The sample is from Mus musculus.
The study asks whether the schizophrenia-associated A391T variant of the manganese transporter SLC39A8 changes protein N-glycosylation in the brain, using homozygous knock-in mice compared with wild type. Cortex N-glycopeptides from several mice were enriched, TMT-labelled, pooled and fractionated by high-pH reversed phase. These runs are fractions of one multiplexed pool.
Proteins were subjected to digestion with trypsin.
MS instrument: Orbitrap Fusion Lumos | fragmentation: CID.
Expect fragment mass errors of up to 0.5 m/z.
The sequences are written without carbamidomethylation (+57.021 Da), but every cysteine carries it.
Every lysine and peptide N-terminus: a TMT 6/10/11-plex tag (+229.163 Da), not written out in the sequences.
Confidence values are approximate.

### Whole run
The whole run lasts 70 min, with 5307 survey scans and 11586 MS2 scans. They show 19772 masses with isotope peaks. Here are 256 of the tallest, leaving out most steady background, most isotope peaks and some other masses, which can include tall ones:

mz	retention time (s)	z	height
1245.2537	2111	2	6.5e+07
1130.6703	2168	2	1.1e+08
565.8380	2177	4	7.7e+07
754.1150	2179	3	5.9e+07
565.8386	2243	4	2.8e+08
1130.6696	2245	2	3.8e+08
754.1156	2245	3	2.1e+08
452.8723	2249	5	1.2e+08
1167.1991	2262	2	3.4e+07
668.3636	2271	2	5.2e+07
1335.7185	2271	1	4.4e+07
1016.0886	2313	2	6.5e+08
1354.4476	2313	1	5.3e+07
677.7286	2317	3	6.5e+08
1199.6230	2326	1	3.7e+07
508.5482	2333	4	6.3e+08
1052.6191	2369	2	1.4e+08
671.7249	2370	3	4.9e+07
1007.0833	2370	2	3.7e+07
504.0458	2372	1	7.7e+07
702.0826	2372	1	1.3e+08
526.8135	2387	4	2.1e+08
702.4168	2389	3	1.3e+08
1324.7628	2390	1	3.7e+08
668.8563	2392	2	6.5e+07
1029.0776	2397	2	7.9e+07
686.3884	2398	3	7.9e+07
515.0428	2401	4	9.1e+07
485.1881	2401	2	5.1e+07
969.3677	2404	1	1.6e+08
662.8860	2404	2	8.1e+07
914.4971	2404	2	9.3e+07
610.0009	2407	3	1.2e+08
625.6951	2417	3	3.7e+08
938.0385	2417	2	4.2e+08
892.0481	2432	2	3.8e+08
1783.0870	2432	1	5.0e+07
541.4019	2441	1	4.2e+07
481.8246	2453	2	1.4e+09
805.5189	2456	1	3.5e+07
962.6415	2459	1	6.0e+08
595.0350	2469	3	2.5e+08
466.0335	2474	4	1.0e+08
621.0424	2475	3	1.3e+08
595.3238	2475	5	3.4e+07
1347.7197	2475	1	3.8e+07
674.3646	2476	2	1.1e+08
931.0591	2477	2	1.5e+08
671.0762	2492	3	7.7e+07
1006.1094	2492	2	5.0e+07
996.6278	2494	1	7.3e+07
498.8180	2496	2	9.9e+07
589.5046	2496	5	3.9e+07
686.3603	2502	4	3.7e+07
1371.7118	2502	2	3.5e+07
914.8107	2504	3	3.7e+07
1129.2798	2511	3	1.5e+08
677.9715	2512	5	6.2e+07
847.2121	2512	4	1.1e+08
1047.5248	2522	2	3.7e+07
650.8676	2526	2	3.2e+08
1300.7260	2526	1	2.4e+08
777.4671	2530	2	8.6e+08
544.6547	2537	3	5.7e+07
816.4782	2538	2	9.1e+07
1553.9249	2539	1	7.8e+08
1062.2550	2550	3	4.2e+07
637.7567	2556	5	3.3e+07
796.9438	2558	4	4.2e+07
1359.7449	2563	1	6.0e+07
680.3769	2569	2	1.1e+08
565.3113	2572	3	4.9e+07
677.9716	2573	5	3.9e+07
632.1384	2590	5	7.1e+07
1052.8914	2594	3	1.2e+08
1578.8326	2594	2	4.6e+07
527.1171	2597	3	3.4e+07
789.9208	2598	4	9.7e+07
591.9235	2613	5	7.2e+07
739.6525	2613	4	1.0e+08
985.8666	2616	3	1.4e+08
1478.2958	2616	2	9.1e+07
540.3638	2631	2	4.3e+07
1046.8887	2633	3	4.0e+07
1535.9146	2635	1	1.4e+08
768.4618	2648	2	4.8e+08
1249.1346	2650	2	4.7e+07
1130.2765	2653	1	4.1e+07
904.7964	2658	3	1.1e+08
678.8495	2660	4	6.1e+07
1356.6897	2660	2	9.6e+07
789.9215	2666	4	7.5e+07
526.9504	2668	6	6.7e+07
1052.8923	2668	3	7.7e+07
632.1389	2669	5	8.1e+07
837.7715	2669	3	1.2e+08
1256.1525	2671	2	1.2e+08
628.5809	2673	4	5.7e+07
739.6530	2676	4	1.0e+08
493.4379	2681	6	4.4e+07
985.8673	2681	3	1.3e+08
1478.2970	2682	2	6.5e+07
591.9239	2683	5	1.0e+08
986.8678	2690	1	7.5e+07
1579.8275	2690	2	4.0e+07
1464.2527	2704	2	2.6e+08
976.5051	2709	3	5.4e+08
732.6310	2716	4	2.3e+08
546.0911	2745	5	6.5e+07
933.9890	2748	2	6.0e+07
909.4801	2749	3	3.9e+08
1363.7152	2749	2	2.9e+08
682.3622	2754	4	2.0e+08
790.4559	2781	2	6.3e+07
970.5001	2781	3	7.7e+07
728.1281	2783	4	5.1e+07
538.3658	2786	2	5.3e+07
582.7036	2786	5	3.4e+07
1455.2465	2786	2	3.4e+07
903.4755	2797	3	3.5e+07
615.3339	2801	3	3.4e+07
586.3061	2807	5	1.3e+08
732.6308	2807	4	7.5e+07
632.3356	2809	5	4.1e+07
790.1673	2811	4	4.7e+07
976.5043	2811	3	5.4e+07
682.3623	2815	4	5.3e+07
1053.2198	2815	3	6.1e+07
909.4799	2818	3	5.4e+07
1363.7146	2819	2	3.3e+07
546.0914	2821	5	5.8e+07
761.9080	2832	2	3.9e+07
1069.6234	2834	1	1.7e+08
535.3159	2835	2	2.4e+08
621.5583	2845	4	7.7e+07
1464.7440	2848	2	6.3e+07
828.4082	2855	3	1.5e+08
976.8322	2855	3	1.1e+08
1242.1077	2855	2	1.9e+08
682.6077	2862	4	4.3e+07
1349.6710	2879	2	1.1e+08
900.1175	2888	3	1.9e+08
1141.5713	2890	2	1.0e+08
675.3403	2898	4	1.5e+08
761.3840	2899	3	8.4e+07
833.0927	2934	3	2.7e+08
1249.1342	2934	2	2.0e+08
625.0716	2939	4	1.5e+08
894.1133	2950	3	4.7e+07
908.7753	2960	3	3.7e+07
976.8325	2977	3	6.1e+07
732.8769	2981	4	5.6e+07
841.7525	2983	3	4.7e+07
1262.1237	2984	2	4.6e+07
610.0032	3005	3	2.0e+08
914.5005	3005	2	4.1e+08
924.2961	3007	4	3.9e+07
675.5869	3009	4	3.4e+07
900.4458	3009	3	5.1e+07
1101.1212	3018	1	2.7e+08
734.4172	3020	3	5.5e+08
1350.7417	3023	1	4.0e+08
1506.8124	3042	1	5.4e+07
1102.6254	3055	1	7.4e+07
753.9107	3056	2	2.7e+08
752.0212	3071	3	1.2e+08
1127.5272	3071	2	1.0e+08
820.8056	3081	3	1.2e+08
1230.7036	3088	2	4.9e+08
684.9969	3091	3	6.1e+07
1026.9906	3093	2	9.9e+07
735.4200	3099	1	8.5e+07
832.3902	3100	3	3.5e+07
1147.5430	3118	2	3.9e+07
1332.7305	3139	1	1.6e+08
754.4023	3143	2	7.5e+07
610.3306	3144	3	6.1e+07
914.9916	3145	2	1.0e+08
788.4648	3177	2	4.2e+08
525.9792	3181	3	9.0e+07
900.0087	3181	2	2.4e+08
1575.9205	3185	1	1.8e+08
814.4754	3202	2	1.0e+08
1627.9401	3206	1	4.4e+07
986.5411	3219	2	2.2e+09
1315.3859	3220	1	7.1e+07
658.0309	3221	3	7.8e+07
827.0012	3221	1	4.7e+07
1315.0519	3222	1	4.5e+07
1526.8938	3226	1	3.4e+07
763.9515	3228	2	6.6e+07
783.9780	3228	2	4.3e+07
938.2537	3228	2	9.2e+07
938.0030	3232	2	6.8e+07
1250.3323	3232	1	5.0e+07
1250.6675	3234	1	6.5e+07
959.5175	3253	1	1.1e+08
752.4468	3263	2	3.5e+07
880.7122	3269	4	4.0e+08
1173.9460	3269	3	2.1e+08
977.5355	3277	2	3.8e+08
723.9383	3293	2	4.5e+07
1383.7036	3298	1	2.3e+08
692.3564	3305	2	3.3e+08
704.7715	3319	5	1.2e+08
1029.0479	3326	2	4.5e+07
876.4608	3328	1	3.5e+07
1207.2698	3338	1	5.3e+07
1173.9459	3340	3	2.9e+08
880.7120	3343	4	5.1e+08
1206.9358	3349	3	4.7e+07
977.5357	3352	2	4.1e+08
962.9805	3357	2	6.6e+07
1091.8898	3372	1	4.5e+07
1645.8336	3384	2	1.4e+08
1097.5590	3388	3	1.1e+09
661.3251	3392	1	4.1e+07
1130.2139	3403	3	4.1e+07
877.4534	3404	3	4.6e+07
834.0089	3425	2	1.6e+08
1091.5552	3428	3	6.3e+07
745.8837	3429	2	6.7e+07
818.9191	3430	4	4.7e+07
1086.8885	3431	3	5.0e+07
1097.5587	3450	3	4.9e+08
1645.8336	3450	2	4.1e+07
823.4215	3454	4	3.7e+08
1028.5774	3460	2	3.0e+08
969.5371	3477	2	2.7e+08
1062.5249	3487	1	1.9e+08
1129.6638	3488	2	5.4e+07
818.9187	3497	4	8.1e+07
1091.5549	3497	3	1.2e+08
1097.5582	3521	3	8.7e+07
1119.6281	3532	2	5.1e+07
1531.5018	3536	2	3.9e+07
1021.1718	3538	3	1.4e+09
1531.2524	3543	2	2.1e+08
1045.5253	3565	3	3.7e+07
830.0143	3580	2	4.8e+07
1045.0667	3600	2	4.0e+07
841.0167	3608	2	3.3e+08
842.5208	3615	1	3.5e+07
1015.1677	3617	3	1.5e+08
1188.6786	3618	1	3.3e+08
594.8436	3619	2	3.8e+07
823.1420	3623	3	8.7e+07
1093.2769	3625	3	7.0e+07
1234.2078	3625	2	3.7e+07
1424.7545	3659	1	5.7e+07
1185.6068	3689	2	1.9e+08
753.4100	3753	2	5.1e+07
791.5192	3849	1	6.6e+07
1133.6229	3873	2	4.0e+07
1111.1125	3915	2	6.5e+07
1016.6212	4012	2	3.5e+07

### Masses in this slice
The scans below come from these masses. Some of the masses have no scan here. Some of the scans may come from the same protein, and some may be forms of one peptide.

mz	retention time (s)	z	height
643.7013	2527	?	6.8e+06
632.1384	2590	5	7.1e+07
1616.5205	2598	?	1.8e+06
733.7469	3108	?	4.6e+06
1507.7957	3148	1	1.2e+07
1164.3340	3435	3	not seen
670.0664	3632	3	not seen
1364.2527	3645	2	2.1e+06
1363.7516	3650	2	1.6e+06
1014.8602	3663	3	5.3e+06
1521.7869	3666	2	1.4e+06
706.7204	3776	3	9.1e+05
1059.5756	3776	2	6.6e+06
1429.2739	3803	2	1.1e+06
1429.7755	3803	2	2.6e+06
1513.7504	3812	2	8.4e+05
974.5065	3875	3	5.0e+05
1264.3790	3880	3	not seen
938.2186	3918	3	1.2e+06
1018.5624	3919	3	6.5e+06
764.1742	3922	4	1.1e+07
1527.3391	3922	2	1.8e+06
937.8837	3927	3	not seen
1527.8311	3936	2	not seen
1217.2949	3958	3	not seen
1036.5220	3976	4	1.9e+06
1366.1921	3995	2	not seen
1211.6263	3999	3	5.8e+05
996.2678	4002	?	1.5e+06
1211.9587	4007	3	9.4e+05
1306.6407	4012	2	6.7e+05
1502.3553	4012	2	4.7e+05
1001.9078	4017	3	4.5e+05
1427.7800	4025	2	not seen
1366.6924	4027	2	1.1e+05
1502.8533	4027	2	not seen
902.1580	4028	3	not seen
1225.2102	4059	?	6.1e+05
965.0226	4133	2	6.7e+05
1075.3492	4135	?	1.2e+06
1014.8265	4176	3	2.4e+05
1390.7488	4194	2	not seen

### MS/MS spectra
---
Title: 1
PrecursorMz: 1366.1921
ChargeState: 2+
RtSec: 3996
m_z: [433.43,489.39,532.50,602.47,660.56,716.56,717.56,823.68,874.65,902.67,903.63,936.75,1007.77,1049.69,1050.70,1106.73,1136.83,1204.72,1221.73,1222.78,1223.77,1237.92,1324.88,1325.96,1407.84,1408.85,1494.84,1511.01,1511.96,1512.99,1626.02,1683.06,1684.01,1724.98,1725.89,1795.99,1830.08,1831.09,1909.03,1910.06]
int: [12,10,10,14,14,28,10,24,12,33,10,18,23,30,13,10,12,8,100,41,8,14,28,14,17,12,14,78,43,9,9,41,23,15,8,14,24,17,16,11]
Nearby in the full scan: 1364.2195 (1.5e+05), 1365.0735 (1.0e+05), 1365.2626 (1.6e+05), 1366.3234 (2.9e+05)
Explained peaks:
433.43 y2 +GK
532.50 y3 +V
660.56 y4 +Q
823.68 y5 +Y
936.75 y6 +L
1007.77 y7 +A
1136.83 y8 +E
1237.92 y9 +T
1324.88 y10 +S
1511.01 y11 +W
1626.02 y12 +D
1683.06 y13 +G
1830.08 y14 +F
489.39 b2 +CV
602.47 b3 +L
716.56 b4 +N
902.67 b5 +W
1049.69 b6 +F
1106.73 b7 +G
1221.73 b8 +D
1407.84 b9 +W
1494.84 b10 +S
1724.98 b12 +TE
1795.99 b13 +A
1909.03 b14 +L
1204.72 b8-NH3
874.65 a5
717.56 b4 13C
903.63 b5 13C
1050.70 b6 13C
1222.78 b8 13C
1325.96 y10 13C
1408.85 b9 13C
1511.96 y11 13C
1684.01 y13 13C
1725.89 b12 13C
1831.09 y14 13C
1910.06 b14 13C
Best hit: CVLNWFGDWSTEALYQVGK (very strong, 99%)

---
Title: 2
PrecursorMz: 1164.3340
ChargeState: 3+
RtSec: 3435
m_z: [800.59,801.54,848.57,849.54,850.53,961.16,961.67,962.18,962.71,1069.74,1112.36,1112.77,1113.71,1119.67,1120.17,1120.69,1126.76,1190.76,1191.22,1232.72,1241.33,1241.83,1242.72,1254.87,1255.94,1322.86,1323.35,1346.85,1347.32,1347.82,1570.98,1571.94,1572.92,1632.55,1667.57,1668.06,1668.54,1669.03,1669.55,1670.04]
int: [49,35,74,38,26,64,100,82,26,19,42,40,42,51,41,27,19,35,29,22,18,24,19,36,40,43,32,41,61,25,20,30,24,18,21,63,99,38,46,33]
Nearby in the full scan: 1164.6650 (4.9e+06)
Explained peaks:
1113.71 b9
1112.77 b19-H2O²⁺
Best hit: VVGAFLLLALALFLGCLQLGWRFSVGLGNR picked at isotope +1 (very weak, 35%) or LHLPTAPPPLNEGESLVSRILQLGPPGTK picked at isotope +1 (very weak, 15%)
More than one peptide fits the precursor and some of the fragments.

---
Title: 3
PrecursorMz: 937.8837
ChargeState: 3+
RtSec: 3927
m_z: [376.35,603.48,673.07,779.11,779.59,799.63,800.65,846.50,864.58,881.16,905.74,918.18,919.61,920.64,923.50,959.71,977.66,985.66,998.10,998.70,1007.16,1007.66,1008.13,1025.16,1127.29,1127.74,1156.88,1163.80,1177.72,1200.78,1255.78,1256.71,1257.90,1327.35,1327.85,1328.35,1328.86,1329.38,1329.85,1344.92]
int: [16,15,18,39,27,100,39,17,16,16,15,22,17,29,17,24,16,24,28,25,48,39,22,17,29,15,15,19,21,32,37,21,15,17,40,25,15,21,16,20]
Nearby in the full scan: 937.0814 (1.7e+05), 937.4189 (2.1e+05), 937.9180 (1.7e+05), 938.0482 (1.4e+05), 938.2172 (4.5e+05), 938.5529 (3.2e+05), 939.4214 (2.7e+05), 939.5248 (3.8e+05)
Explained peaks:
376.35 y1 +K
603.48 y3 +LN
799.63 y5 +PV
1156.88 y6 +K
1344.92 y8 +ST
673.07 y8²⁺
779.11 y10²⁺ +VL
918.18 y12²⁺ +YD
1025.16 y14²⁺ +TI
1177.72 y17²⁺ +SFA
864.58 b6
977.66 b7 +I
1255.78 b9 +YD
1007.16 b14²⁺
1327.85 y8-NH3
846.50 b6-H2O
959.71 b7-H2O
998.10 b14-H2O²⁺
800.65 y5 13C
1256.71 b9 13C
Best hit: N(deam)LSFATIYDVLSTKPVLNK (strong, 95%)

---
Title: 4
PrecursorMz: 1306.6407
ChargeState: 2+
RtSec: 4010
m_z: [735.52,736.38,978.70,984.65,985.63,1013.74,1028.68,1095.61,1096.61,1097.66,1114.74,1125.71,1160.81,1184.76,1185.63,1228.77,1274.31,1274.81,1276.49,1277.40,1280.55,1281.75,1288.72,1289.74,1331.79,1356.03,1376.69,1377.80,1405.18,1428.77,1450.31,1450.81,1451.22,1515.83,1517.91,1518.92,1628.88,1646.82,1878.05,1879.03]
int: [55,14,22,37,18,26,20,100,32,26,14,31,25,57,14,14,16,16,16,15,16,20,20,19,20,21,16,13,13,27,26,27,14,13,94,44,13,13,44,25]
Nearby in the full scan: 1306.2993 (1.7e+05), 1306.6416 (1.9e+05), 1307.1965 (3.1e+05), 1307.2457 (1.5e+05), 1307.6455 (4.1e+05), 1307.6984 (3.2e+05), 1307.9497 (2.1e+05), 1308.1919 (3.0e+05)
Explained peaks:
984.65 y6
1184.76 y8 +SL
1331.79 y9 +F
1517.91 y10 +W
1878.05 y14
735.52 b5
1095.61 b9
1281.75 b10 +W
1428.77 b11 +F
1515.83 b12 +S
1628.88 b13 +L
736.38 b5 13C
985.63 y6 13C
1096.61 b9 13C
1185.63 y8 13C
1518.92 y10 13C
1879.03 y14 13C
Best hit: GVAYDSSADWFSLGCMLFK (strong, 90%)

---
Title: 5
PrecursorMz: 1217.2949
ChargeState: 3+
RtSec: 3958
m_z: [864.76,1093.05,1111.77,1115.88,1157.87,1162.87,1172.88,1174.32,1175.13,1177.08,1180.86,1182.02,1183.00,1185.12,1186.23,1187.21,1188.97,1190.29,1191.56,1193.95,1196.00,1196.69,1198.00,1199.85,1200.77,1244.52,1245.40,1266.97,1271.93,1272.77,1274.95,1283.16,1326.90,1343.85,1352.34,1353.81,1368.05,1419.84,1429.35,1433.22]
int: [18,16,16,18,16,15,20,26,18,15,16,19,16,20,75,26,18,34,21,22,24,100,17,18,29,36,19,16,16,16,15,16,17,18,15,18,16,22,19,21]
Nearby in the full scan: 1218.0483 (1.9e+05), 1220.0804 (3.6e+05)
Explained peaks: nothing assigned
Best hit: not identified

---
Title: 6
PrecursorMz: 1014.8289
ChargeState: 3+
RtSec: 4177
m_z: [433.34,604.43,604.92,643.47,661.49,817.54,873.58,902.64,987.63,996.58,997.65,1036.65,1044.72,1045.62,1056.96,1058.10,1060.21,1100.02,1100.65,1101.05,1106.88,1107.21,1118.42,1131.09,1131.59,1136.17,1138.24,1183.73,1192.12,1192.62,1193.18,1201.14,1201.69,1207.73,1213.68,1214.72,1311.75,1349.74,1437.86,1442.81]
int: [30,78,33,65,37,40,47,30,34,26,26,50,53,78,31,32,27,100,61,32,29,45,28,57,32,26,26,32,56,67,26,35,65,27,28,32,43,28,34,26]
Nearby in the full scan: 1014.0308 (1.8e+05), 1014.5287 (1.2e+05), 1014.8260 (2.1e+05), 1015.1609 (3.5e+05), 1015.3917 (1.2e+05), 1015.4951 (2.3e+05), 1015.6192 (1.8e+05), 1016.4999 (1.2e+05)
Explained peaks:
433.34 y2 +GK
873.58 y6
1036.65 y7 +Y
1311.75 y9 +FQ
1442.81 y10 +M
1056.96 y15²⁺
1349.74 y20²⁺
817.54 b5
1044.72 b7 +LN
1207.73 b8 +Y
1437.86 b10 +MV
Best hit: DPFIDLNYMVYMFQYDSTHGK (very strong, 99%)

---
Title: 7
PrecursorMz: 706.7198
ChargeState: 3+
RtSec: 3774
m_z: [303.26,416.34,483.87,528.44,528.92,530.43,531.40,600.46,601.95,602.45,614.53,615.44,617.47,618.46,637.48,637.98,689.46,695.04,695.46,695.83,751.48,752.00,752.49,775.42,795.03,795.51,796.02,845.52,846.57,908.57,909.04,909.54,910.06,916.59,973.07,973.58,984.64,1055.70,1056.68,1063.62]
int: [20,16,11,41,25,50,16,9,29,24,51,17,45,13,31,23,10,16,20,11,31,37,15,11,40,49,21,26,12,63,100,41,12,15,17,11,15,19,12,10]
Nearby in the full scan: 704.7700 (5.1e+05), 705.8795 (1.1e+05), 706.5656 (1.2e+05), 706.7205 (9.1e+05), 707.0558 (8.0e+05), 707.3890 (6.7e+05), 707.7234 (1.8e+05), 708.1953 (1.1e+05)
Explained peaks:
303.26 y2 +QR
416.34 y3 +L
530.43 y4 +N
617.47 y5 +S
845.52 y7 +N(deam)L
916.59 y8 +A
1063.62 y9 +F
614.53 b4
984.64 b7 +PSW
1055.70 b8 +A
528.44 b8²⁺
601.95 b9²⁺ +F
637.48 b10²⁺ +A
695.04 b11²⁺ +N(deam)
751.48 b12²⁺ +L
795.03 b13²⁺ +S
908.57 b15²⁺ +NL
531.40 y4 13C
615.44 b4 13C
618.46 y5 13C
846.57 y7 13C
1056.68 b8 13C
Best hit: LSALPSWAFAN(deam)LSNLQR (very strong, 98%)

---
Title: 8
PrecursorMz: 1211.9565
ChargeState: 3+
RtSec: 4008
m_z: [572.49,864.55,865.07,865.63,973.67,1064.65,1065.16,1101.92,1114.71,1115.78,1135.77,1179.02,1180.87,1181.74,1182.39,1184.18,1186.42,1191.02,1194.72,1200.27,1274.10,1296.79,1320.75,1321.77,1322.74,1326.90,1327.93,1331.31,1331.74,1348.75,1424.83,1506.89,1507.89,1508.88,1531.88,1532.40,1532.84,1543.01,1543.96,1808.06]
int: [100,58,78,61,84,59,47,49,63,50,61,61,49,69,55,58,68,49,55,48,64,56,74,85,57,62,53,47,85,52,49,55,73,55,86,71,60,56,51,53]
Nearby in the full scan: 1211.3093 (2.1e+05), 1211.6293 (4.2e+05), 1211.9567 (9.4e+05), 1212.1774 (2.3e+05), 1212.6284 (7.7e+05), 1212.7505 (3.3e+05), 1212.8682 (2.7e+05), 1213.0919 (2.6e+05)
Explained peaks:
572.49 y3 +PVK
973.67 y7
1320.75 y10 +SME
1506.89 y11 +W
865.07 b14²⁺
1064.65 b17²⁺ +VYH
1331.31 b21²⁺
1531.88 b25²⁺
Best hit: WISLN(deam)TVALVTDNAVYHWSMEGESQPVK (weak, 40%) or WISLNTVALVTDN(deam)AVYHWSMEGESQPVK (very weak, 30%)
The doubt is over which residue is modified.

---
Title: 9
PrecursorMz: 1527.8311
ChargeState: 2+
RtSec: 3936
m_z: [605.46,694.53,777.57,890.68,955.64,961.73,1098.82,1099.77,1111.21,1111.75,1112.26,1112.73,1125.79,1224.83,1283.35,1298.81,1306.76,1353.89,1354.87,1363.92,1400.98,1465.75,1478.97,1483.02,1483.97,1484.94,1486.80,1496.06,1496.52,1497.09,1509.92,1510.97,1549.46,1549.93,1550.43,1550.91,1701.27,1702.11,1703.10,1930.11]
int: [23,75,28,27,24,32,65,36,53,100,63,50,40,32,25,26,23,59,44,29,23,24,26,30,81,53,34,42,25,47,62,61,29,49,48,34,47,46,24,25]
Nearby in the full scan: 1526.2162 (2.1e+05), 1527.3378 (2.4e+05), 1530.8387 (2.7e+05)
Explained peaks: nothing assigned
Best hit: no confident match

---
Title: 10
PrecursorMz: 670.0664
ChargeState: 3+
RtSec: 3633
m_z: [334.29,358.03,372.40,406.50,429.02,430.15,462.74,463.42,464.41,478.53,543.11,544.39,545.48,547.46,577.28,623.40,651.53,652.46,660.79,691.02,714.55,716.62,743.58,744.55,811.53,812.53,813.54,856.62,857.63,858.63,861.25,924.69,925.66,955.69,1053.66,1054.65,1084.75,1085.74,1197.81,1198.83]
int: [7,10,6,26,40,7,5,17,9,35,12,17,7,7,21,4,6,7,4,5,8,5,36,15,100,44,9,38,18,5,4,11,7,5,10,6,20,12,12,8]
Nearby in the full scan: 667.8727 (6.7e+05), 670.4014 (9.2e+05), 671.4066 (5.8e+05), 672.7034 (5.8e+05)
Explained peaks:
714.55 y6
358.03 y6²⁺
811.53 y7 +P
406.50 y7²⁺
924.69 y8 +I
462.74 y8²⁺
1053.66 y9 +E
547.46 b3 +FLG
743.58 b5 +PV
372.40 b5²⁺
856.62 b6 +I
429.02 b6²⁺
955.69 b7 +V
478.53 b7²⁺
1084.75 b8 +E
543.11 b8²⁺
1197.81 b9 +I
716.62 b11²⁺ +PH
861.25 b14²⁺ +FAA
577.28 y5 or y10²⁺
744.55 b5 13C
812.53 y7 13C
857.63 b6 13C
925.66 y8 13C
1054.65 y9 13C
1085.74 b8 13C
1198.83 b9 13C
Best hit: FLGPVIVEIPHFAALR (very strong, 99%)

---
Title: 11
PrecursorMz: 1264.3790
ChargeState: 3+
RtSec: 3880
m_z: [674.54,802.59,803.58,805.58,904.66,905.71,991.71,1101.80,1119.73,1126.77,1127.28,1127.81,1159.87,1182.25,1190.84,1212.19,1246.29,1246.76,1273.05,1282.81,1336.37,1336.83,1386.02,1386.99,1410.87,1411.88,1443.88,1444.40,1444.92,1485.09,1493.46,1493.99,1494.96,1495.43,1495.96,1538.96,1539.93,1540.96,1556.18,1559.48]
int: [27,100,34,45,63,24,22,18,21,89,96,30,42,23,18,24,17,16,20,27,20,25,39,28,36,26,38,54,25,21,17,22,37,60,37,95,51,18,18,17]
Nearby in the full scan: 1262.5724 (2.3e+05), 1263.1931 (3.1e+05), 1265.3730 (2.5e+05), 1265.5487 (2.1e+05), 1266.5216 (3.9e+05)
Explained peaks:
802.59 y5
1159.87 y6 +K
1273.05 y7 +L
1386.02 y8 +L
1485.09 y9 +V
1556.18 y10 +A
1126.77 y16²⁺
1190.84 y17²⁺ +Q
1336.83 y19²⁺ +YQ(deam)
1444.40 y21²⁺ +SQ
1493.99 y22²⁺ +V
1559.48 y23²⁺ +M
674.54 b4
805.58 b5 +M
904.66 b6 +V
991.71 b7 +S
1119.73 b8 +Q
1282.81 b9 +Y
1495.43 b22²⁺
1246.29 y18-H2O²⁺
1101.80 b8-H2O
803.58 y5 13C
905.71 b6 13C
1386.99 y8 13C
Best hit: AFLLMVSQYQ(deam)QPQENEVAVLLKPISEK (very weak, 35%) or AFLLMVSQYQQPQENEVAVLLKPISEK picked at isotope +1 (very weak, 25%) or AFLLMVSQYQQ(deam)PQENEVAVLLKPISEK (very weak, 15%) or AFLLMVSQYQQPQEN(deam)EVAVLLKPISEK (very weak, 10%)

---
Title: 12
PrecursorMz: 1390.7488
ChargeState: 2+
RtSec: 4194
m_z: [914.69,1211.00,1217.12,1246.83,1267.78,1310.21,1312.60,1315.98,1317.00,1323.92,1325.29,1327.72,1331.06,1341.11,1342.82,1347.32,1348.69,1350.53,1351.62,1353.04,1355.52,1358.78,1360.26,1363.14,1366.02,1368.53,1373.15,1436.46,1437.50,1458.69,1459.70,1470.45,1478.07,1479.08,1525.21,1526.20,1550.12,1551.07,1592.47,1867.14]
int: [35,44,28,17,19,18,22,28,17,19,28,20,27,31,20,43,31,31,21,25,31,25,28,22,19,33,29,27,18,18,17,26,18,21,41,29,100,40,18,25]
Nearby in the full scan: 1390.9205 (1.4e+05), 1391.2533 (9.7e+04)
Explained peaks:
914.69 y6
1211.00 y20²⁺
1867.14 b15
Best hit: MPPSASAVDFFQLFVPDNVLK (weak, 60%) or TTPFSHQGTWPLLPMPRCLRR (very weak, 10%)
More than one peptide fits the precursor and some of the fragments.

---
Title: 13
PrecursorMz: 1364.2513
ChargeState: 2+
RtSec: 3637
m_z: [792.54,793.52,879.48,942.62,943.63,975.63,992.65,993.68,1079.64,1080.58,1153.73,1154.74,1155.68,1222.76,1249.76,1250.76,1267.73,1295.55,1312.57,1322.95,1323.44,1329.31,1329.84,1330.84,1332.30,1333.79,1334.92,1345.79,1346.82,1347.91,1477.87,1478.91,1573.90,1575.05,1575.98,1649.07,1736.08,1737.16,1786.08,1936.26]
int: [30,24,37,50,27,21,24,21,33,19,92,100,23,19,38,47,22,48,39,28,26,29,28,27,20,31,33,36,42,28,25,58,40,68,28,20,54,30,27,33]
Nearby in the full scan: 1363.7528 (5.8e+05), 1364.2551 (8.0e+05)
Explained peaks:
942.62 y8
1154.74 y10 +PN(deam)
1267.73 y11 +L
1478.91 y13 +NP
1649.07 y15 +GL
1736.08 y16 +S
1936.26 y18 +SI
792.54 b6
879.48 b7 +S
992.65 b8 +I
1079.64 b9 +S
1249.76 b11 +GL
1573.90 b14 +NPL
1786.08 b16 +PN(deam)
1250.76 y11-NH3
975.63 b8-NH3
1345.79 b12-H2O
1346.82 b12-NH3 or y12-H2O
943.63 y8 13C
1080.58 b9 13C
1155.68 y10 13C
1737.16 y16 13C
Best hit: FSTGGLSISGLNPLPN(deam)PSYLLPPR (strong, 85%)

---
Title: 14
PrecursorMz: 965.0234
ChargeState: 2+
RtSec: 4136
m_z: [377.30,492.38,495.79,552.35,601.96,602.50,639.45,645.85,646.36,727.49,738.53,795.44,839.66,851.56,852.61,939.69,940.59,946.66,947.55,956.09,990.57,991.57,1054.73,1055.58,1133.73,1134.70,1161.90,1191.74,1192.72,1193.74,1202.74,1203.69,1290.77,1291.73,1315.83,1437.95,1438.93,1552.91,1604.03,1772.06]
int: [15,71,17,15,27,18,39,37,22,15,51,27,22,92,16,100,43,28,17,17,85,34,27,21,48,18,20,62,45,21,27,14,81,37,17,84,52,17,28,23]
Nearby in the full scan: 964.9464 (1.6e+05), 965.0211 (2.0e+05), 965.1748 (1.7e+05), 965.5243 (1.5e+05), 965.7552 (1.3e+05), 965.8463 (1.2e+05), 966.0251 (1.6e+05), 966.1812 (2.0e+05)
Explained peaks:
727.49 y5
939.69 y7 +LV
1054.73 y8 +D
1191.74 y9 +H
1290.77 y10 +V
645.85 y10²⁺
1437.95 y11 +F
1552.91 y12 +D
377.30 b1 +F
492.38 b2 +D
639.45 b3 +F
738.53 b4 +V
990.57 b6 +HD
495.79 b6²⁺
552.35 b7²⁺ +L
1202.74 b8 +V
601.96 b8²⁺
1315.83 b9 +L
956.09 precursor-H2O²⁺
940.59 y7 13C
991.57 b6 13C
1055.58 y8 13C
1192.72 y9 13C
1203.69 b8 13C
1291.73 y10 13C
1438.93 y11 13C
Best hit: FDFVHDLVLYLYR (very strong, 99%)

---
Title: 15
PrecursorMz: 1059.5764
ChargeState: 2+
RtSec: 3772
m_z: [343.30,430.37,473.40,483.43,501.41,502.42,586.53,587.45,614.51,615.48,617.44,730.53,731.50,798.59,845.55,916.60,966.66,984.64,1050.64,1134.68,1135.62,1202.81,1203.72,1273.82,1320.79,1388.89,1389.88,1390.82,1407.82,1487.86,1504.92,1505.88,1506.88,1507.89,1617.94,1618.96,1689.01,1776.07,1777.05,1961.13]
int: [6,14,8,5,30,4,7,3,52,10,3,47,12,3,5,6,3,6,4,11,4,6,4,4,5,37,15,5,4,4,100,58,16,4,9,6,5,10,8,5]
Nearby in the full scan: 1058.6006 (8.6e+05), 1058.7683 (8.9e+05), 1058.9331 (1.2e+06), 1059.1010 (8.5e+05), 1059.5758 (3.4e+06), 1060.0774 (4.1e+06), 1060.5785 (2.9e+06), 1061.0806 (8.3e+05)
The same neutral mass as scan 7, at another charge and at about the same time. Shared peaks include that scan's b4, b7, y5, y7 and y8.
Explained peaks:
617.44 y5
730.53 y6 +L
845.55 y7 +N(deam)
916.60 y8 +A
1134.68 y10 +AF
1320.79 y11 +W
1407.82 y12 +S
1504.92 y13 +P
1617.94 y14 +L
1689.01 y15 +A
1776.07 y16 +S
343.30 b1 +L
430.37 b2 +S
501.41 b3 +A
614.51 b4 +L
798.59 b6 +PS
984.64 b7 +W
1202.81 b9 +AF
1273.82 b10 +A
1388.89 b11 +N(deam)
1487.86 y13-NH3
483.43 b3-H2O
966.66 b7-H2O
473.40 a3
586.53 a4
1050.64 precursor-H2O²⁺
502.42 b3 13C
615.48 b4 13C
731.50 y6 13C
1135.62 y10 13C
1203.72 b9 13C
1389.88 b11 13C
1505.88 y13 13C
1618.96 y14 13C
1777.05 y16 13C
Best hit: LSALPSWAFAN(deam)LSNLQR (very strong, 98%)

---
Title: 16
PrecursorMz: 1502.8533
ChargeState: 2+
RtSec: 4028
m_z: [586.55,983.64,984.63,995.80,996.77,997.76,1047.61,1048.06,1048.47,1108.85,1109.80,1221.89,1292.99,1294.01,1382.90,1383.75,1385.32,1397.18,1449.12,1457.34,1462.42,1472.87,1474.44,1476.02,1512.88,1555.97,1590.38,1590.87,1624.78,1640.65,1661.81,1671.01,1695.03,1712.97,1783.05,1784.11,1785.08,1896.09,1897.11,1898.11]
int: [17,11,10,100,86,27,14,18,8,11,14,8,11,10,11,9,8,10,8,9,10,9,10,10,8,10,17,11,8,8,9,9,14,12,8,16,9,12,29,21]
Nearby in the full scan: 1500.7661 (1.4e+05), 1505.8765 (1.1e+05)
Explained peaks:
586.55 y3 +PLK
995.80 y7
1108.85 y8 +I
1221.89 y9 +L
1292.99 y10 +A
983.64 b6
1512.88 b11
1712.97 b13 +SL
1784.11 b14 +A
1897.11 b15 +L
1476.02 y12-NH3
1695.03 b13-H2O
1294.01 y10 13C
1785.08 b14 13C
1898.11 b15 13C
Best hit: FQIYSN(deam)Q(deam)SALESLALIPLQAPLK (very weak, 35%) or FQ(deam)IYSN(deam)QSALESLALIPLQAPLK (very weak, 35%) or FQIYSN(deam)QSALESLALIPLQAPLK picked at isotope +1 (very weak, 10%) or FQ(deam)IYSNQ(deam)SALESLALIPLQAPLK (very weak, 10%)

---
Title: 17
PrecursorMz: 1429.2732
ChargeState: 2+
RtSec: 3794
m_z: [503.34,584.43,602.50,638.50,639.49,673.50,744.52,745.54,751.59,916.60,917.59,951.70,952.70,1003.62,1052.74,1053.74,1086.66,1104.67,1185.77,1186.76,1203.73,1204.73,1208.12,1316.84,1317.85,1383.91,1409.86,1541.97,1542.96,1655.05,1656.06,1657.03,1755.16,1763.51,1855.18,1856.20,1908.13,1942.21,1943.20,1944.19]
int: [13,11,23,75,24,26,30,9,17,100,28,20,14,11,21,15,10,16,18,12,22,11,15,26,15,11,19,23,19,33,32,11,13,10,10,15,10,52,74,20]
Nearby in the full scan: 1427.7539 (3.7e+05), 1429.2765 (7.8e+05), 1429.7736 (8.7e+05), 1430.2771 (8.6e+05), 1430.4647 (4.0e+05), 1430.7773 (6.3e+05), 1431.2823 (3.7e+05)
Explained peaks:
638.50 y6
751.59 y7 +L
951.70 y9 +SL
1052.74 y10 +T
1541.97 y14
1655.05 y15 +L
1855.18 y17 +TV
1942.21 y18 +S
503.34 b3 +SVS
602.50 b4 +V
673.50 b5 +A
744.52 b6 +A
916.60 b8 +GD
1003.62 b9 +S
1104.67 b10 +T
1203.73 b11 +V
1316.84 b12 +L
1409.86 y13-NH3
584.43 b4-H2O
1086.66 b10-H2O
1185.77 b11-H2O
639.49 y6 13C
745.54 b6 13C
917.59 b8 13C
952.70 y9 13C
1053.74 y10 13C
1186.76 b11-H2O 13C
1204.73 b11 13C
1317.85 b12 13C
1542.96 y14 13C
1656.06 y15 13C
1943.20 y18 13C
Best hit: SVSVAAGDSTVLN(deam)CTLTSLLPVGPIR (moderate, 65%)

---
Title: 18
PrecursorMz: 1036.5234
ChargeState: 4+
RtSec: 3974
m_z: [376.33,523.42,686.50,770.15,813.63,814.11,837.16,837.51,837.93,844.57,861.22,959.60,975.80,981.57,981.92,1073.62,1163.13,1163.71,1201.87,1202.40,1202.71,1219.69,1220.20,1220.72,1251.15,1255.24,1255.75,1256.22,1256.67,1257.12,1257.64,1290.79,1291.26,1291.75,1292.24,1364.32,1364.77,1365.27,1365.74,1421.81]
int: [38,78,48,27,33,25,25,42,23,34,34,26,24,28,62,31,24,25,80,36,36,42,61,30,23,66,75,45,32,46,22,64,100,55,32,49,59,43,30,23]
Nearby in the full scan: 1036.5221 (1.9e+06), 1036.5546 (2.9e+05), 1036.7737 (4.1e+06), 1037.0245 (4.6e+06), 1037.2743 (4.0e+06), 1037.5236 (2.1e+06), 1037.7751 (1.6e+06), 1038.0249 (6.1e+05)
Explained peaks:
376.33 y1 +K
523.42 y2 +F
686.50 y3 +Y
844.57 y5 +GT
959.60 y6 +N(deam)
1073.62 y7 +N
1201.87 y8 +Q
1163.13 b19²⁺
1219.69 b20²⁺ +L
1255.24 b21²⁺ +A
1290.79 b22²⁺ +A
1364.32 b23²⁺ +F
Best hit: CPLLTPFNDTNVVHTVN(deam)TALAAFNTQNN(deam)GTYFK (very weak, 25%) or CPLLTPFNDTN(deam)VVHTVNTALAAFNTQNN(deam)GTYFK (very weak, 25%) or CPLLTPFN(deam)DTNVVHTVNTALAAFNTQNN(deam)GTYFK (very weak, 25%)
The doubt is over which residue is modified.

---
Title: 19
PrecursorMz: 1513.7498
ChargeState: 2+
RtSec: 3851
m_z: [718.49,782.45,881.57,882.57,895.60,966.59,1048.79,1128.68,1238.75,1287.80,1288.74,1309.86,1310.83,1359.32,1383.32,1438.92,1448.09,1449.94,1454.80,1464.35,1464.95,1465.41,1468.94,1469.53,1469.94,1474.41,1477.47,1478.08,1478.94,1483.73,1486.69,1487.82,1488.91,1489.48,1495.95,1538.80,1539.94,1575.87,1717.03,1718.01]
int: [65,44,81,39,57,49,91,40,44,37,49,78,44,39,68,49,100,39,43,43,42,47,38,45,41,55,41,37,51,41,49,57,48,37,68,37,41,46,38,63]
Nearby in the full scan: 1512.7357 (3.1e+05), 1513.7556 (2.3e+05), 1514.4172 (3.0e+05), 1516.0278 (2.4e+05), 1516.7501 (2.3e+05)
Explained peaks:
718.49 y6
881.57 y7 +Y
1287.80 y10 +CFV
1487.82 y12 +SL
1717.03 y15 +GAT
782.45 b5
895.60 b6 +L
966.59 b7 +A
1238.75 b11
1309.86 b12 +A
1538.80 b15 +GAT
882.57 y7 13C
1310.83 b12 13C
1488.91 y12 13C
1539.94 b15 13C
Best hit: YFAGNLASGGAAGATSLCFVYPLDFAR picked at isotope +1 (weak, 50%)

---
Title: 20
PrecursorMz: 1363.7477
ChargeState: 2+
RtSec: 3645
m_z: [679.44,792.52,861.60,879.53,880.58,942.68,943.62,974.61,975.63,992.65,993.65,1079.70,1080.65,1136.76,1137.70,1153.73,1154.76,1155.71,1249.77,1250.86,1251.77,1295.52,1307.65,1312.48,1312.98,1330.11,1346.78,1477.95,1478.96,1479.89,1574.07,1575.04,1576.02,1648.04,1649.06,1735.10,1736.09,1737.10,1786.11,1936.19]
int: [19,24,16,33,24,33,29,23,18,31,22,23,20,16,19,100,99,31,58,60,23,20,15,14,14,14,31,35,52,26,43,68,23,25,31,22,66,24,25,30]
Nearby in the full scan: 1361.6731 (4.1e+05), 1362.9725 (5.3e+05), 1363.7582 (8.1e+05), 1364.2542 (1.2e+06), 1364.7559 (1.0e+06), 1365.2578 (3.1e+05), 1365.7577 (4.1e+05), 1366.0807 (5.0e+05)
Compared with scan 13, this peptide measures about 1.01 Da lighter. Recurring here: that scan's b6, b7, b8, b9, b11, b14 and y8.
Explained peaks:
942.68 y8
1153.73 y10 +PN
1477.95 y13 +NPL
1648.04 y15 +GL
1735.10 y16 +S
679.44 b5
792.52 b6 +L
879.53 b7 +S
992.65 b8 +I
1079.70 b9 +S
1136.76 b10 +G
1249.77 b11 +L
1574.07 b14 +NPL
861.60 b7-H2O
974.61 b8-H2O
880.58 b7 13C
975.63 b8-H2O 13C
993.65 b8 13C
1649.06 y15 13C
Best hit: FSTGGLSISGLNPLPNPSYLLPPR (strong, 90%)

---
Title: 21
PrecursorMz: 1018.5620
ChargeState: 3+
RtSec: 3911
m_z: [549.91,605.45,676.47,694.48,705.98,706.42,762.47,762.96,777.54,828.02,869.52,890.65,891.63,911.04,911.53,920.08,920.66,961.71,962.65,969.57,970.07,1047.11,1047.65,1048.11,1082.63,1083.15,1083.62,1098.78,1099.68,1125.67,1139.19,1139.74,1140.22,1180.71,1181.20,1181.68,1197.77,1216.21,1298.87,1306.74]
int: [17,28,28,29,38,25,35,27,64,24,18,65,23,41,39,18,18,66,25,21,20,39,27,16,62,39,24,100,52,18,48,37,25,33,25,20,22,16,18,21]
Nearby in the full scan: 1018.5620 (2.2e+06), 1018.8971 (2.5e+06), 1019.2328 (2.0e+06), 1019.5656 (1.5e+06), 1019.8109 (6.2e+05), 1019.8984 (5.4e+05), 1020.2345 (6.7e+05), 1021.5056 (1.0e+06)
Explained peaks:
605.45 y3 +TQK
676.47 y4 +A
777.54 y5 +T
890.65 y6 +I
961.71 y7 +A
1098.78 y8 +H
549.91 y8²⁺
1197.77 y9 +V
1298.87 y10 +T
1180.71 y20²⁺
1306.74 y22²⁺ +HD
694.48 b4
1125.67 b8
705.98 b11²⁺ +VEG
762.47 b12²⁺ +L
828.02 b13²⁺ +M
1047.11 b17²⁺
1082.63 b18²⁺ +A
1139.19 b19²⁺ +I
869.52 b14-H2O²⁺
920.08 b15-H2O²⁺
969.57 b16-H2O²⁺
1216.21 b21-H2O²⁺
891.63 y6 13C
962.65 y7 13C
1099.68 y8 13C
Best hit: VIHDNFGIVEGLMTTVHAITATQK (very strong, 99%)

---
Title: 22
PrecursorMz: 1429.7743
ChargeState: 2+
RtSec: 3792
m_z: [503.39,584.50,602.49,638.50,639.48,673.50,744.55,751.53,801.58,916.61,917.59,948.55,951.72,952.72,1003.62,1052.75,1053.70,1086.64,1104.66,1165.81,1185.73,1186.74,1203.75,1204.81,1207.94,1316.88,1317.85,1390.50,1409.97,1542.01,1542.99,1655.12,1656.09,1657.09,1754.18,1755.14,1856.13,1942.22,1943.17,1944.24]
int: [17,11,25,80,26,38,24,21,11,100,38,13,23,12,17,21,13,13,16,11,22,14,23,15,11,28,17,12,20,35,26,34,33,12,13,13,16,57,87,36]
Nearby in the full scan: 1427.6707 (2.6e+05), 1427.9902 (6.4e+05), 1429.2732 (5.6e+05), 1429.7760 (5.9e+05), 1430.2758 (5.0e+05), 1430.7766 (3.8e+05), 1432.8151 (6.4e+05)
Explained peaks:
638.50 y6
751.53 y7 +L
951.72 y9 +SL
1052.75 y10 +T
1165.81 y11 +L
1542.01 y14 +N(deam)CT
1655.12 y15 +L
1754.18 y16 +V
1942.22 y18 +ST
503.39 b3 +SVS
602.49 b4 +V
673.50 b5 +A
744.55 b6 +A
801.58 b7 +G
916.61 b8 +D
1003.62 b9 +S
1104.66 b10 +T
1203.75 b11 +V
1316.88 b12 +L
1409.97 y13-NH3
584.50 b4-H2O
1086.64 b10-H2O
1185.73 b11-H2O
639.48 y6 13C
917.59 b8 13C
952.72 y9 13C
1053.70 y10 13C
1186.74 b11-H2O 13C
1204.81 b11 13C
1317.85 b12 13C
1542.99 y14 13C
1656.09 y15 13C
1755.14 y16 13C
Best hit: SVSVAAGDSTVLN(deam)CTLTSLLPVGPIR picked at isotope +1 (strong, 90%)

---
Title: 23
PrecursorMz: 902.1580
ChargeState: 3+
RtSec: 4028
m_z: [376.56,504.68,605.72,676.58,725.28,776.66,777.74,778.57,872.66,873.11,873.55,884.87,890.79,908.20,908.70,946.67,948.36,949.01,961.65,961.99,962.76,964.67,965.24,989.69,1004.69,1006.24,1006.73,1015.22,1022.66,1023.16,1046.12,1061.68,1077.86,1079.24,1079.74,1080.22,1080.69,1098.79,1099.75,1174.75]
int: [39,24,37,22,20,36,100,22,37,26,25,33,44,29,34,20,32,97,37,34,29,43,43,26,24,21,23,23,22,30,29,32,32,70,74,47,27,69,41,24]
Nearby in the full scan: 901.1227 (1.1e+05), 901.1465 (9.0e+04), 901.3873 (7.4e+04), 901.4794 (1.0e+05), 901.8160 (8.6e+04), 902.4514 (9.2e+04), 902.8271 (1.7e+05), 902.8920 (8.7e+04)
Relative to scan 21, this peptide measures about 349.21 Da lighter. Recurring here: scan 21's y3, y4, y5, y6, y7 and y8. Moved by the same mass, divided by the ion's charge: scan 21's b8 to 776.66 (b5 here), b17²⁺ to 872.66 (b14²⁺ here), b18²⁺ to 908.20 (b15²⁺ here), b19²⁺ to 964.67 (b16²⁺ here).
Explained peaks:
376.56 y1 +K
504.68 y2 +Q
605.72 y3 +T
676.58 y4 +A
777.74 y5 +T
890.79 y6 +I
961.65 y7 +A
1098.79 y8 +H
776.66 b5
1004.69 b7 +VE
1061.68 b8 +G
1174.75 b9 +L
872.66 b14²⁺
908.20 b15²⁺ +A
964.67 b16²⁺ +I
1015.22 b17²⁺ +T
1006.24 b17-H2O²⁺
778.57 y5 13C
1099.75 y8 13C
Best hit: DNFGIVEGLMTTVHAITATQK (very strong, 99%)

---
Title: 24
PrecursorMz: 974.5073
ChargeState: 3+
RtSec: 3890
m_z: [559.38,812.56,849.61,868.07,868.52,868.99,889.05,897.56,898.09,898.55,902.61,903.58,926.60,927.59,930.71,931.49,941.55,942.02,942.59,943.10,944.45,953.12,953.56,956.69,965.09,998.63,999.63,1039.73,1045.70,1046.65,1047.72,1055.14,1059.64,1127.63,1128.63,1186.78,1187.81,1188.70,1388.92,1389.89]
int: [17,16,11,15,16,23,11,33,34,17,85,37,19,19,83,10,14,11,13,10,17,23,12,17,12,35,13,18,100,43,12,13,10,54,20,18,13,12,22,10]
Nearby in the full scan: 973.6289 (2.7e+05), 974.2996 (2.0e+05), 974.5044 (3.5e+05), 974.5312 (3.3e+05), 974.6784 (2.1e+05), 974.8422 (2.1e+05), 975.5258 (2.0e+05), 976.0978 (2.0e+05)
Explained peaks:
812.56 y5
926.60 y6 +N
1039.73 y7 +L
1186.78 y8 +F
897.56 y13²⁺
998.63 b6
1127.63 b7 +E
868.07 b12²⁺
941.55 b13²⁺ +F
1055.14 b15²⁺ +LN
953.12 y14-H2O²⁺
999.63 b6 13C
1128.63 b7 13C
1187.81 y8 13C
Best hit: YFEITDEPPYIHFLNTFTSK picked at isotope +1 (moderate, 65%)

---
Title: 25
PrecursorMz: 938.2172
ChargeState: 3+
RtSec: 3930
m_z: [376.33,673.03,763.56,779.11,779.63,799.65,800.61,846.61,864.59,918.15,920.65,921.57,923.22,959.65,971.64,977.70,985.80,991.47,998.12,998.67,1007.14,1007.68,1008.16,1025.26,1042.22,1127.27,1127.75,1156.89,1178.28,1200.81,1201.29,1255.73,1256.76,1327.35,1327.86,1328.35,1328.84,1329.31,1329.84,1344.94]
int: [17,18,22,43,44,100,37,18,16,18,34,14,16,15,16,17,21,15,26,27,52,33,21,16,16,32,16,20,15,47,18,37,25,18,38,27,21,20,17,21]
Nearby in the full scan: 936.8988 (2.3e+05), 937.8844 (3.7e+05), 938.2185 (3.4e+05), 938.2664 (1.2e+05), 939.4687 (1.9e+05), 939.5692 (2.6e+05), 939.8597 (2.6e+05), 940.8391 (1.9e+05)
Explained peaks:
376.33 y1 +K
799.65 y5
1156.89 y6 +K
1344.94 y8 +ST
673.03 y8²⁺
779.11 y10²⁺ +VL
918.15 y12²⁺ +YD
1025.26 y14²⁺ +TI
763.56 b5
864.59 b6 +T
977.70 b7 +I
1255.73 b9 +YD
1007.14 b14²⁺
846.61 b6-H2O
959.65 b7-H2O
998.12 b14-H2O²⁺
800.61 y5 13C
1256.76 b9 13C
Best hit: N(deam)LSFATIYDVLSTKPVLNK picked at isotope +1 (moderate, 80%)

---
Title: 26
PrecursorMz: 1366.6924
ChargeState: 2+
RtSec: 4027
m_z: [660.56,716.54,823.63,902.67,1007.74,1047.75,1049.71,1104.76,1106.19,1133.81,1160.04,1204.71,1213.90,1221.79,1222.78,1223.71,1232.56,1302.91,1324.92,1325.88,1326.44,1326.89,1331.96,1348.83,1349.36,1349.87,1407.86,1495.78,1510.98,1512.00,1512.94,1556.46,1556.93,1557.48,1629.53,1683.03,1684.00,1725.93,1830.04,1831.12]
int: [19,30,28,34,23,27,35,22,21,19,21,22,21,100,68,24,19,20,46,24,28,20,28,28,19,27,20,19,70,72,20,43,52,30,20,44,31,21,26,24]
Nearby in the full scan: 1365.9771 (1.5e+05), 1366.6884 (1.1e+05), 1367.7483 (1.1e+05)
Explained peaks:
660.56 y4
823.63 y5 +Y
1007.74 y7 +AL
1324.92 y10 +STE
1510.98 y11 +W
1683.03 y13 +GD
1830.04 y14 +F
716.54 b4
902.67 b5 +W
1049.71 b6 +F
1221.79 b8 +GD
1407.86 b9 +W
1204.71 b8-NH3
1222.78 b8 13C
1325.88 y10 13C
1512.00 y11 13C
1684.00 y13 13C
1831.12 y14 13C
Best hit: CVLNWFGDWSTEALYQVGK picked at isotope +1 (very strong, 98%)

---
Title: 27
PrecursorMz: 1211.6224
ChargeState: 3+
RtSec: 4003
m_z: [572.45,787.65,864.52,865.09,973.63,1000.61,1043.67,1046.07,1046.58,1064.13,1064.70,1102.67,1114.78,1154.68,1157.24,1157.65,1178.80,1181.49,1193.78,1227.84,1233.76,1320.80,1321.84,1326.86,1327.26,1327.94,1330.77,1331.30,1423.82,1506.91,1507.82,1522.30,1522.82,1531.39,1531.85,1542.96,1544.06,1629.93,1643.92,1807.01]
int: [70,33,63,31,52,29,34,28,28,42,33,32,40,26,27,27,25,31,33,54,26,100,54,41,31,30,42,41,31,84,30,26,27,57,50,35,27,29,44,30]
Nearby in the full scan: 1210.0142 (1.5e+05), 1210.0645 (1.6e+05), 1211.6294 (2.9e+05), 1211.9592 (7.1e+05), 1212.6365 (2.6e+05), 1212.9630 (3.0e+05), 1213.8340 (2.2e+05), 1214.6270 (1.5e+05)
Explained peaks:
572.45 y3 +PVK
787.65 y5 +SQ
973.63 y7 +GE
1102.67 y8 +E
1233.76 y9 +M
1320.80 y10 +S
1506.91 y11 +W
1643.92 y12 +H
1807.01 y13 +Y
1046.07 y16²⁺ +NAV
1043.67 b7
1114.78 b8 +A
1227.84 b9 +L
1326.86 b10 +V
1542.96 b12 +TD
1064.13 b17²⁺
1157.24 b18²⁺ +W
1330.77 b21²⁺ +SME
1423.82 b23²⁺ +GE
1531.39 b25²⁺ +SQ
1522.30 b25-H2O²⁺
864.52 b14²⁺ or y21³⁺
1321.84 y10 13C
1507.82 y11 13C
1544.06 b12 13C
Best hit: WISLNTVALVTDNAVYHWSMEGESQPVK (very strong, 99%)

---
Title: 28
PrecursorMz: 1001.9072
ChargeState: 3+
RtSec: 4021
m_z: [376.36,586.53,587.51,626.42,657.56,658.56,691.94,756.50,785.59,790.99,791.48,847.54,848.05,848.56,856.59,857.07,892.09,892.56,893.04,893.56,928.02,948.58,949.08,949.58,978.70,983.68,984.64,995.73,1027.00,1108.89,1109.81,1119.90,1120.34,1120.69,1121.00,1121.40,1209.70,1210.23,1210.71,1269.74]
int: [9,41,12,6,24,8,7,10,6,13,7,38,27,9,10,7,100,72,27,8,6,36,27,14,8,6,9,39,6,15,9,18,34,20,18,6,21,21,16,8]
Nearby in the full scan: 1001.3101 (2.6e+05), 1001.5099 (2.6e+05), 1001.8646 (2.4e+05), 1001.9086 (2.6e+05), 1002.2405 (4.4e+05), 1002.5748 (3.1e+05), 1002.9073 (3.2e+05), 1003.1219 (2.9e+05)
Explained peaks:
376.36 y1 +K
586.53 y3 +PL
657.56 y4 +A
785.59 y5 +Q
995.73 y7 +PL
1108.89 y8 +I
983.68 b6
1269.74 b9 +QSA
691.94 b10²⁺ +L
756.50 b11²⁺ +E
856.59 b13²⁺ +SL
892.09 b14²⁺ +A
948.58 b15²⁺ +L
1209.70 b20²⁺
978.70 y7-NH3
790.99 b12-H2O²⁺
847.54 b13-H2O²⁺
587.51 y3 13C
658.56 y4 13C
1109.81 y8 13C
Best hit: FQIYSN(deam)QSALESLALIPLQAPLK (weak, 55%) or FQ(deam)IYSNQSALESLALIPLQAPLK (very weak, 20%) or FQIYSNQ(deam)SALESLALIPLQAPLK (very weak, 10%)
The doubt is over which residue is modified.

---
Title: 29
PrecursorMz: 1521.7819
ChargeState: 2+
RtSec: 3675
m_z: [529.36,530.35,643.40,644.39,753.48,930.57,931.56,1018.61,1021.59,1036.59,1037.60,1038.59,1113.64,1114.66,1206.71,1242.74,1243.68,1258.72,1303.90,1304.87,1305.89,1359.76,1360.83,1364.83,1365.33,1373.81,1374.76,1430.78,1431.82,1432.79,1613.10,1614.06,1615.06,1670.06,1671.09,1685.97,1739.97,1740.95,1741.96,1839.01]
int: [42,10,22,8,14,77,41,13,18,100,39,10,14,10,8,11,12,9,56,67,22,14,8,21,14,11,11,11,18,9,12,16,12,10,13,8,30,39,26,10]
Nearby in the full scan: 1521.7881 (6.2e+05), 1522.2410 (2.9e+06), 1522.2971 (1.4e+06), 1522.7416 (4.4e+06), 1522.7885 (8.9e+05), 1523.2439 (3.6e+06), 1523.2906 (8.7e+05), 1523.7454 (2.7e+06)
Explained peaks:
1206.71 y9
1303.90 y10 +P
1613.10 y13 +PPD
1670.06 y14 +G
1113.64 b7
1242.74 b8 +E
1373.81 b9 +M
1430.78 b10 +G
1739.97 b13 +PPD
1114.66 b7 13C
1374.76 b9 13C
1740.95 b13 13C
Best hit: SSWWTHVEMGPPDPILGVTEAFK (strong, 90%)

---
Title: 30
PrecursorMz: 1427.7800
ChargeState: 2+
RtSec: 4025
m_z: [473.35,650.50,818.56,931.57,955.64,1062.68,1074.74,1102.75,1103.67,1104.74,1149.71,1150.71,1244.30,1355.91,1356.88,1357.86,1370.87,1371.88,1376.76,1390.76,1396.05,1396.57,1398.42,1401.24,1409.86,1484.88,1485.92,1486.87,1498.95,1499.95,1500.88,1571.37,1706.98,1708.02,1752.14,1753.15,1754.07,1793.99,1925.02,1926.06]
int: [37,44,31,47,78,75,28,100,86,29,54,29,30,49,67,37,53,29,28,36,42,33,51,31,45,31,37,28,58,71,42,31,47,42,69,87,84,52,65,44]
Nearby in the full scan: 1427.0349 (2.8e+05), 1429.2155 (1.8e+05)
Explained peaks:
473.35 y2 +PK
1355.91 y9
1484.88 y10 +E
1752.14 y13 +PGI
955.64 b6
1102.75 b7 +F
1498.95 b11
1074.74 a7
1103.67 b7 13C
1753.15 y13 13C
Best hit: NQLLEQFPGIEPWLNQIMPK picked at isotope +1 (very weak, 30%) or NQLLEQFPGIEPWLN(deam)QIMPK (very weak, 15%) or N(deam)QLLEQFPGIEPWLNQIMPK (very weak, 10%) or NQ(deam)LLEQFPGIEPWLNQIMPK (very weak, 5%)

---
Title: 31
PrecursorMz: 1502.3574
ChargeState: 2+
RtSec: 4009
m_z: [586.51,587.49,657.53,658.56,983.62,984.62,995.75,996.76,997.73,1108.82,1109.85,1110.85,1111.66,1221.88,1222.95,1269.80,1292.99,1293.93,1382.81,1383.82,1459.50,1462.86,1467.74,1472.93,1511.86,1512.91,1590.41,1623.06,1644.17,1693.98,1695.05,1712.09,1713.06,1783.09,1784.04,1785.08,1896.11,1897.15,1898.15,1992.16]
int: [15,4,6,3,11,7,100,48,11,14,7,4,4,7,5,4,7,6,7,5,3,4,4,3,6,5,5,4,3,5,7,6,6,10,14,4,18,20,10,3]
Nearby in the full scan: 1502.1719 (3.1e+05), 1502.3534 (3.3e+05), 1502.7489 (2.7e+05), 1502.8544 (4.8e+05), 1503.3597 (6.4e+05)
Explained peaks:
586.51 y3 +PLK
657.53 y4 +A
995.75 y7 +PLQ
1108.82 y8 +I
1221.88 y9 +L
1292.99 y10 +A
983.62 b6
1111.66 b7 +Q
1269.80 b9 +SA
1382.81 b10 +L
1511.86 b11 +E
1712.09 b13 +SL
1783.09 b14 +A
1896.11 b15 +L
1693.98 b13-H2O
1695.05 b13-NH3
1992.16 b16-NH3
587.49 y3 13C
658.56 y4 13C
984.62 b6 13C
996.76 y7 13C
1109.85 y8 13C
1222.95 y9 13C
1293.93 y10 13C
1383.82 b10 13C
1512.91 b11 13C
1713.06 b13 13C
1784.04 b14 13C
1897.15 b15 13C
Best hit: FQIYSN(deam)QSALESLALIPLQAPLK (moderate, 70%) or FQ(deam)IYSNQSALESLALIPLQAPLK (very weak, 20%)
The doubt is over which residue is modified.

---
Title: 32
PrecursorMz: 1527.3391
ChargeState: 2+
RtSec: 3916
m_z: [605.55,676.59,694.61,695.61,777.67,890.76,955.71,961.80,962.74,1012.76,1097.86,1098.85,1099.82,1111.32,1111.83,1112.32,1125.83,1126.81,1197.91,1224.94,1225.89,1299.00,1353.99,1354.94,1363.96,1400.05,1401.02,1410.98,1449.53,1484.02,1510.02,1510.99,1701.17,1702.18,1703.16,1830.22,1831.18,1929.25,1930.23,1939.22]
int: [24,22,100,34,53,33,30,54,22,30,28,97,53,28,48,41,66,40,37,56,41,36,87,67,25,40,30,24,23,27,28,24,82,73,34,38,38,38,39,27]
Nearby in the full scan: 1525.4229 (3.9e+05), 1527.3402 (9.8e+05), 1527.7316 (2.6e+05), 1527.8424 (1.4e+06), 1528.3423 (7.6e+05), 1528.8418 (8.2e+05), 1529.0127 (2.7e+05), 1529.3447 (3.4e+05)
The same neutral mass as scan 21, at another charge and at about the same time. Recurring here: scan 21's b8, y3, y5, y6, y7, y8, y9 and y10.
Explained peaks:
605.55 y3 +TQK
777.67 y5 +TA
890.76 y6 +I
961.80 y7 +A
1098.85 y8 +H
1197.91 y9 +V
1299.00 y10 +T
1400.05 y11 +T
1701.17 y14 +GLM
1830.22 y15 +E
1929.25 y16 +V
694.61 b4
955.71 b6 +NF
1012.76 b7 +G
1125.83 b8 +I
1224.94 b9 +V
1353.99 b10 +E
1410.98 b11 +G
1939.22 b16-NH3
1097.86 a8
676.59 y4 or b4-H2O
695.61 b4 13C
962.74 y7 13C
1099.82 y8 13C
1126.81 b8 13C
1225.89 b9 13C
1354.94 b10 13C
1401.02 y11 13C
1702.18 y14 13C
1831.18 y15 13C
1930.23 y16 13C
Best hit: VIHDNFGIVEGLMTTVHAITATQK (very strong, 99%)

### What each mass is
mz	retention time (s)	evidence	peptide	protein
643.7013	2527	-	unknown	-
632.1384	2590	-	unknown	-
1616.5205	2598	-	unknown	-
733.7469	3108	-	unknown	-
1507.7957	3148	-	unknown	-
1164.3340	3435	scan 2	VVGAFLLLALALFLGCLQLGWRFSVGLGNR picked at isotope +1 (only a guess)	-
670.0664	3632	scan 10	FLGPVIVEIPHFAALR	Ank2 (or a close relative)
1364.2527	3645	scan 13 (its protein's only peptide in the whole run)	FSTGGLSISGLNPLPN(deam)PSYLLPPR	Ina (rests on one peptide)
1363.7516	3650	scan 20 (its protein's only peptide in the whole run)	FSTGGLSISGLNPLPNPSYLLPPR	Ina (rests on one peptide)
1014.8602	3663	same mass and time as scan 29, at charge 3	SSWWTHVEMGPPDPILGVTEAFK	Got2
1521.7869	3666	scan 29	SSWWTHVEMGPPDPILGVTEAFK	Got2
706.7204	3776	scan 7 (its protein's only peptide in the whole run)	LSALPSWAFAN(deam)LSNLQR	Lrtm2 (rests on one peptide)
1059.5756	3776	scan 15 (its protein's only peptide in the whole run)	LSALPSWAFAN(deam)LSNLQR	Lrtm2 (rests on one peptide)
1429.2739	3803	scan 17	SVSVAAGDSTVLN(deam)CTLTSLLPVGPIR (uncertain)	Sirpa, if the peptide is right
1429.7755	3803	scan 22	SVSVAAGDSTVLN(deam)CTLTSLLPVGPIR picked at isotope +1	Sirpa
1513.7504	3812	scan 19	YFAGNLASGGAAGATSLCFVYPLDFAR picked at isotope +1 (only a guess)	Slc25a4 (or a close relative), if the peptide is right
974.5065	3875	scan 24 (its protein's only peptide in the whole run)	YFEITDEPPYIHFLNTFTSK picked at isotope +1 (uncertain)	Coro1b, if the peptide is right (rests on one peptide)
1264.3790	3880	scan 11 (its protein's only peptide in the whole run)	AFLLMVSQYQ(deam)QPQENEVAVLLKPISEK (modification uncertain)	Cap2 (rests on one peptide)
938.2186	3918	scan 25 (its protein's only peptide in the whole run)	N(deam)LSFATIYDVLSTKPVLNK picked at isotope +1 (uncertain)	Asah1, if the peptide is right (rests on one peptide)
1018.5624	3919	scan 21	VIHDNFGIVEGLMTTVHAITATQK	Gapdh
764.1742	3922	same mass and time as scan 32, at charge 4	VIHDNFGIVEGLMTTVHAITATQK	Gapdh
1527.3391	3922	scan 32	VIHDNFGIVEGLMTTVHAITATQK	Gapdh
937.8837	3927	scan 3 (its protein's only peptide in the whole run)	N(deam)LSFATIYDVLSTKPVLNK	Asah1 (rests on one peptide)
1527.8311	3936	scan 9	unknown	-
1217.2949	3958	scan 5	unknown	-
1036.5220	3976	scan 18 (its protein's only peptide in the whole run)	CPLLTPFNDTNVVHTVN(deam)TALAAFNTQNN(deam)GTYFK (only a guess)	Ahsg, if the peptide is right (rests on one peptide)
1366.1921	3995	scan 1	CVLNWFGDWSTEALYQVGK	Dync1h1
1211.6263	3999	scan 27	WISLNTVALVTDNAVYHWSMEGESQPVK	Cltc
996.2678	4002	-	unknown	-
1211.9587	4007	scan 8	WISLN(deam)TVALVTDNAVYHWSMEGESQPVK (only a guess)	Cltc, if the peptide is right
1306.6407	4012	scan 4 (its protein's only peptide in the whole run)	GVAYDSSADWFSLGCMLFK	Grk2 (rests on one peptide)
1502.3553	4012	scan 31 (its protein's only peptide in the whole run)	FQIYSN(deam)QSALESLALIPLQAPLK (site uncertain)	Pltp (rests on one peptide)
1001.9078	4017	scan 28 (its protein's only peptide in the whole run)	FQIYSN(deam)QSALESLALIPLQAPLK (site uncertain)	Pltp (rests on one peptide)
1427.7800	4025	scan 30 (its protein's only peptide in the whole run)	NQLLEQFPGIEPWLNQIMPK picked at isotope +1 (only a guess)	Mcts1, if the peptide is right (rests on one peptide)
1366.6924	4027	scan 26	CVLNWFGDWSTEALYQVGK picked at isotope +1	Dync1h1
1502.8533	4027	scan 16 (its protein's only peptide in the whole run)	FQIYSN(deam)Q(deam)SALESLALIPLQAPLK (modification uncertain)	Pltp (rests on one peptide)
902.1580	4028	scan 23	DNFGIVEGLMTTVHAITATQK	Gapdh
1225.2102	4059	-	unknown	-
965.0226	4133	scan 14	FDFVHDLVLYLYR	Cltc
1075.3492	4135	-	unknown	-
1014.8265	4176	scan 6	DPFIDLNYMVYMFQYDSTHGK	Gapdh
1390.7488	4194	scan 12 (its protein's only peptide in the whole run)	MPPSASAVDFFQLFVPDNVLK (uncertain)	Pgbd5, if the peptide is right (rests on one peptide)

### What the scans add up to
- Scans 6, 21, 23 and 32: 3 peptides of Glyceraldehyde-3-phosphate dehydrogenase (Gapdh, P16858). These scans cover residues 33-53 and 161-184 of its 333 residues.
- Scans 14 and 27: 2 peptides of Clathrin heavy chain 1 (Cltc, Q68FD5). These scans cover residues 113-140 and 781-793 of its 1675 residues. Scan 8 may belong here too.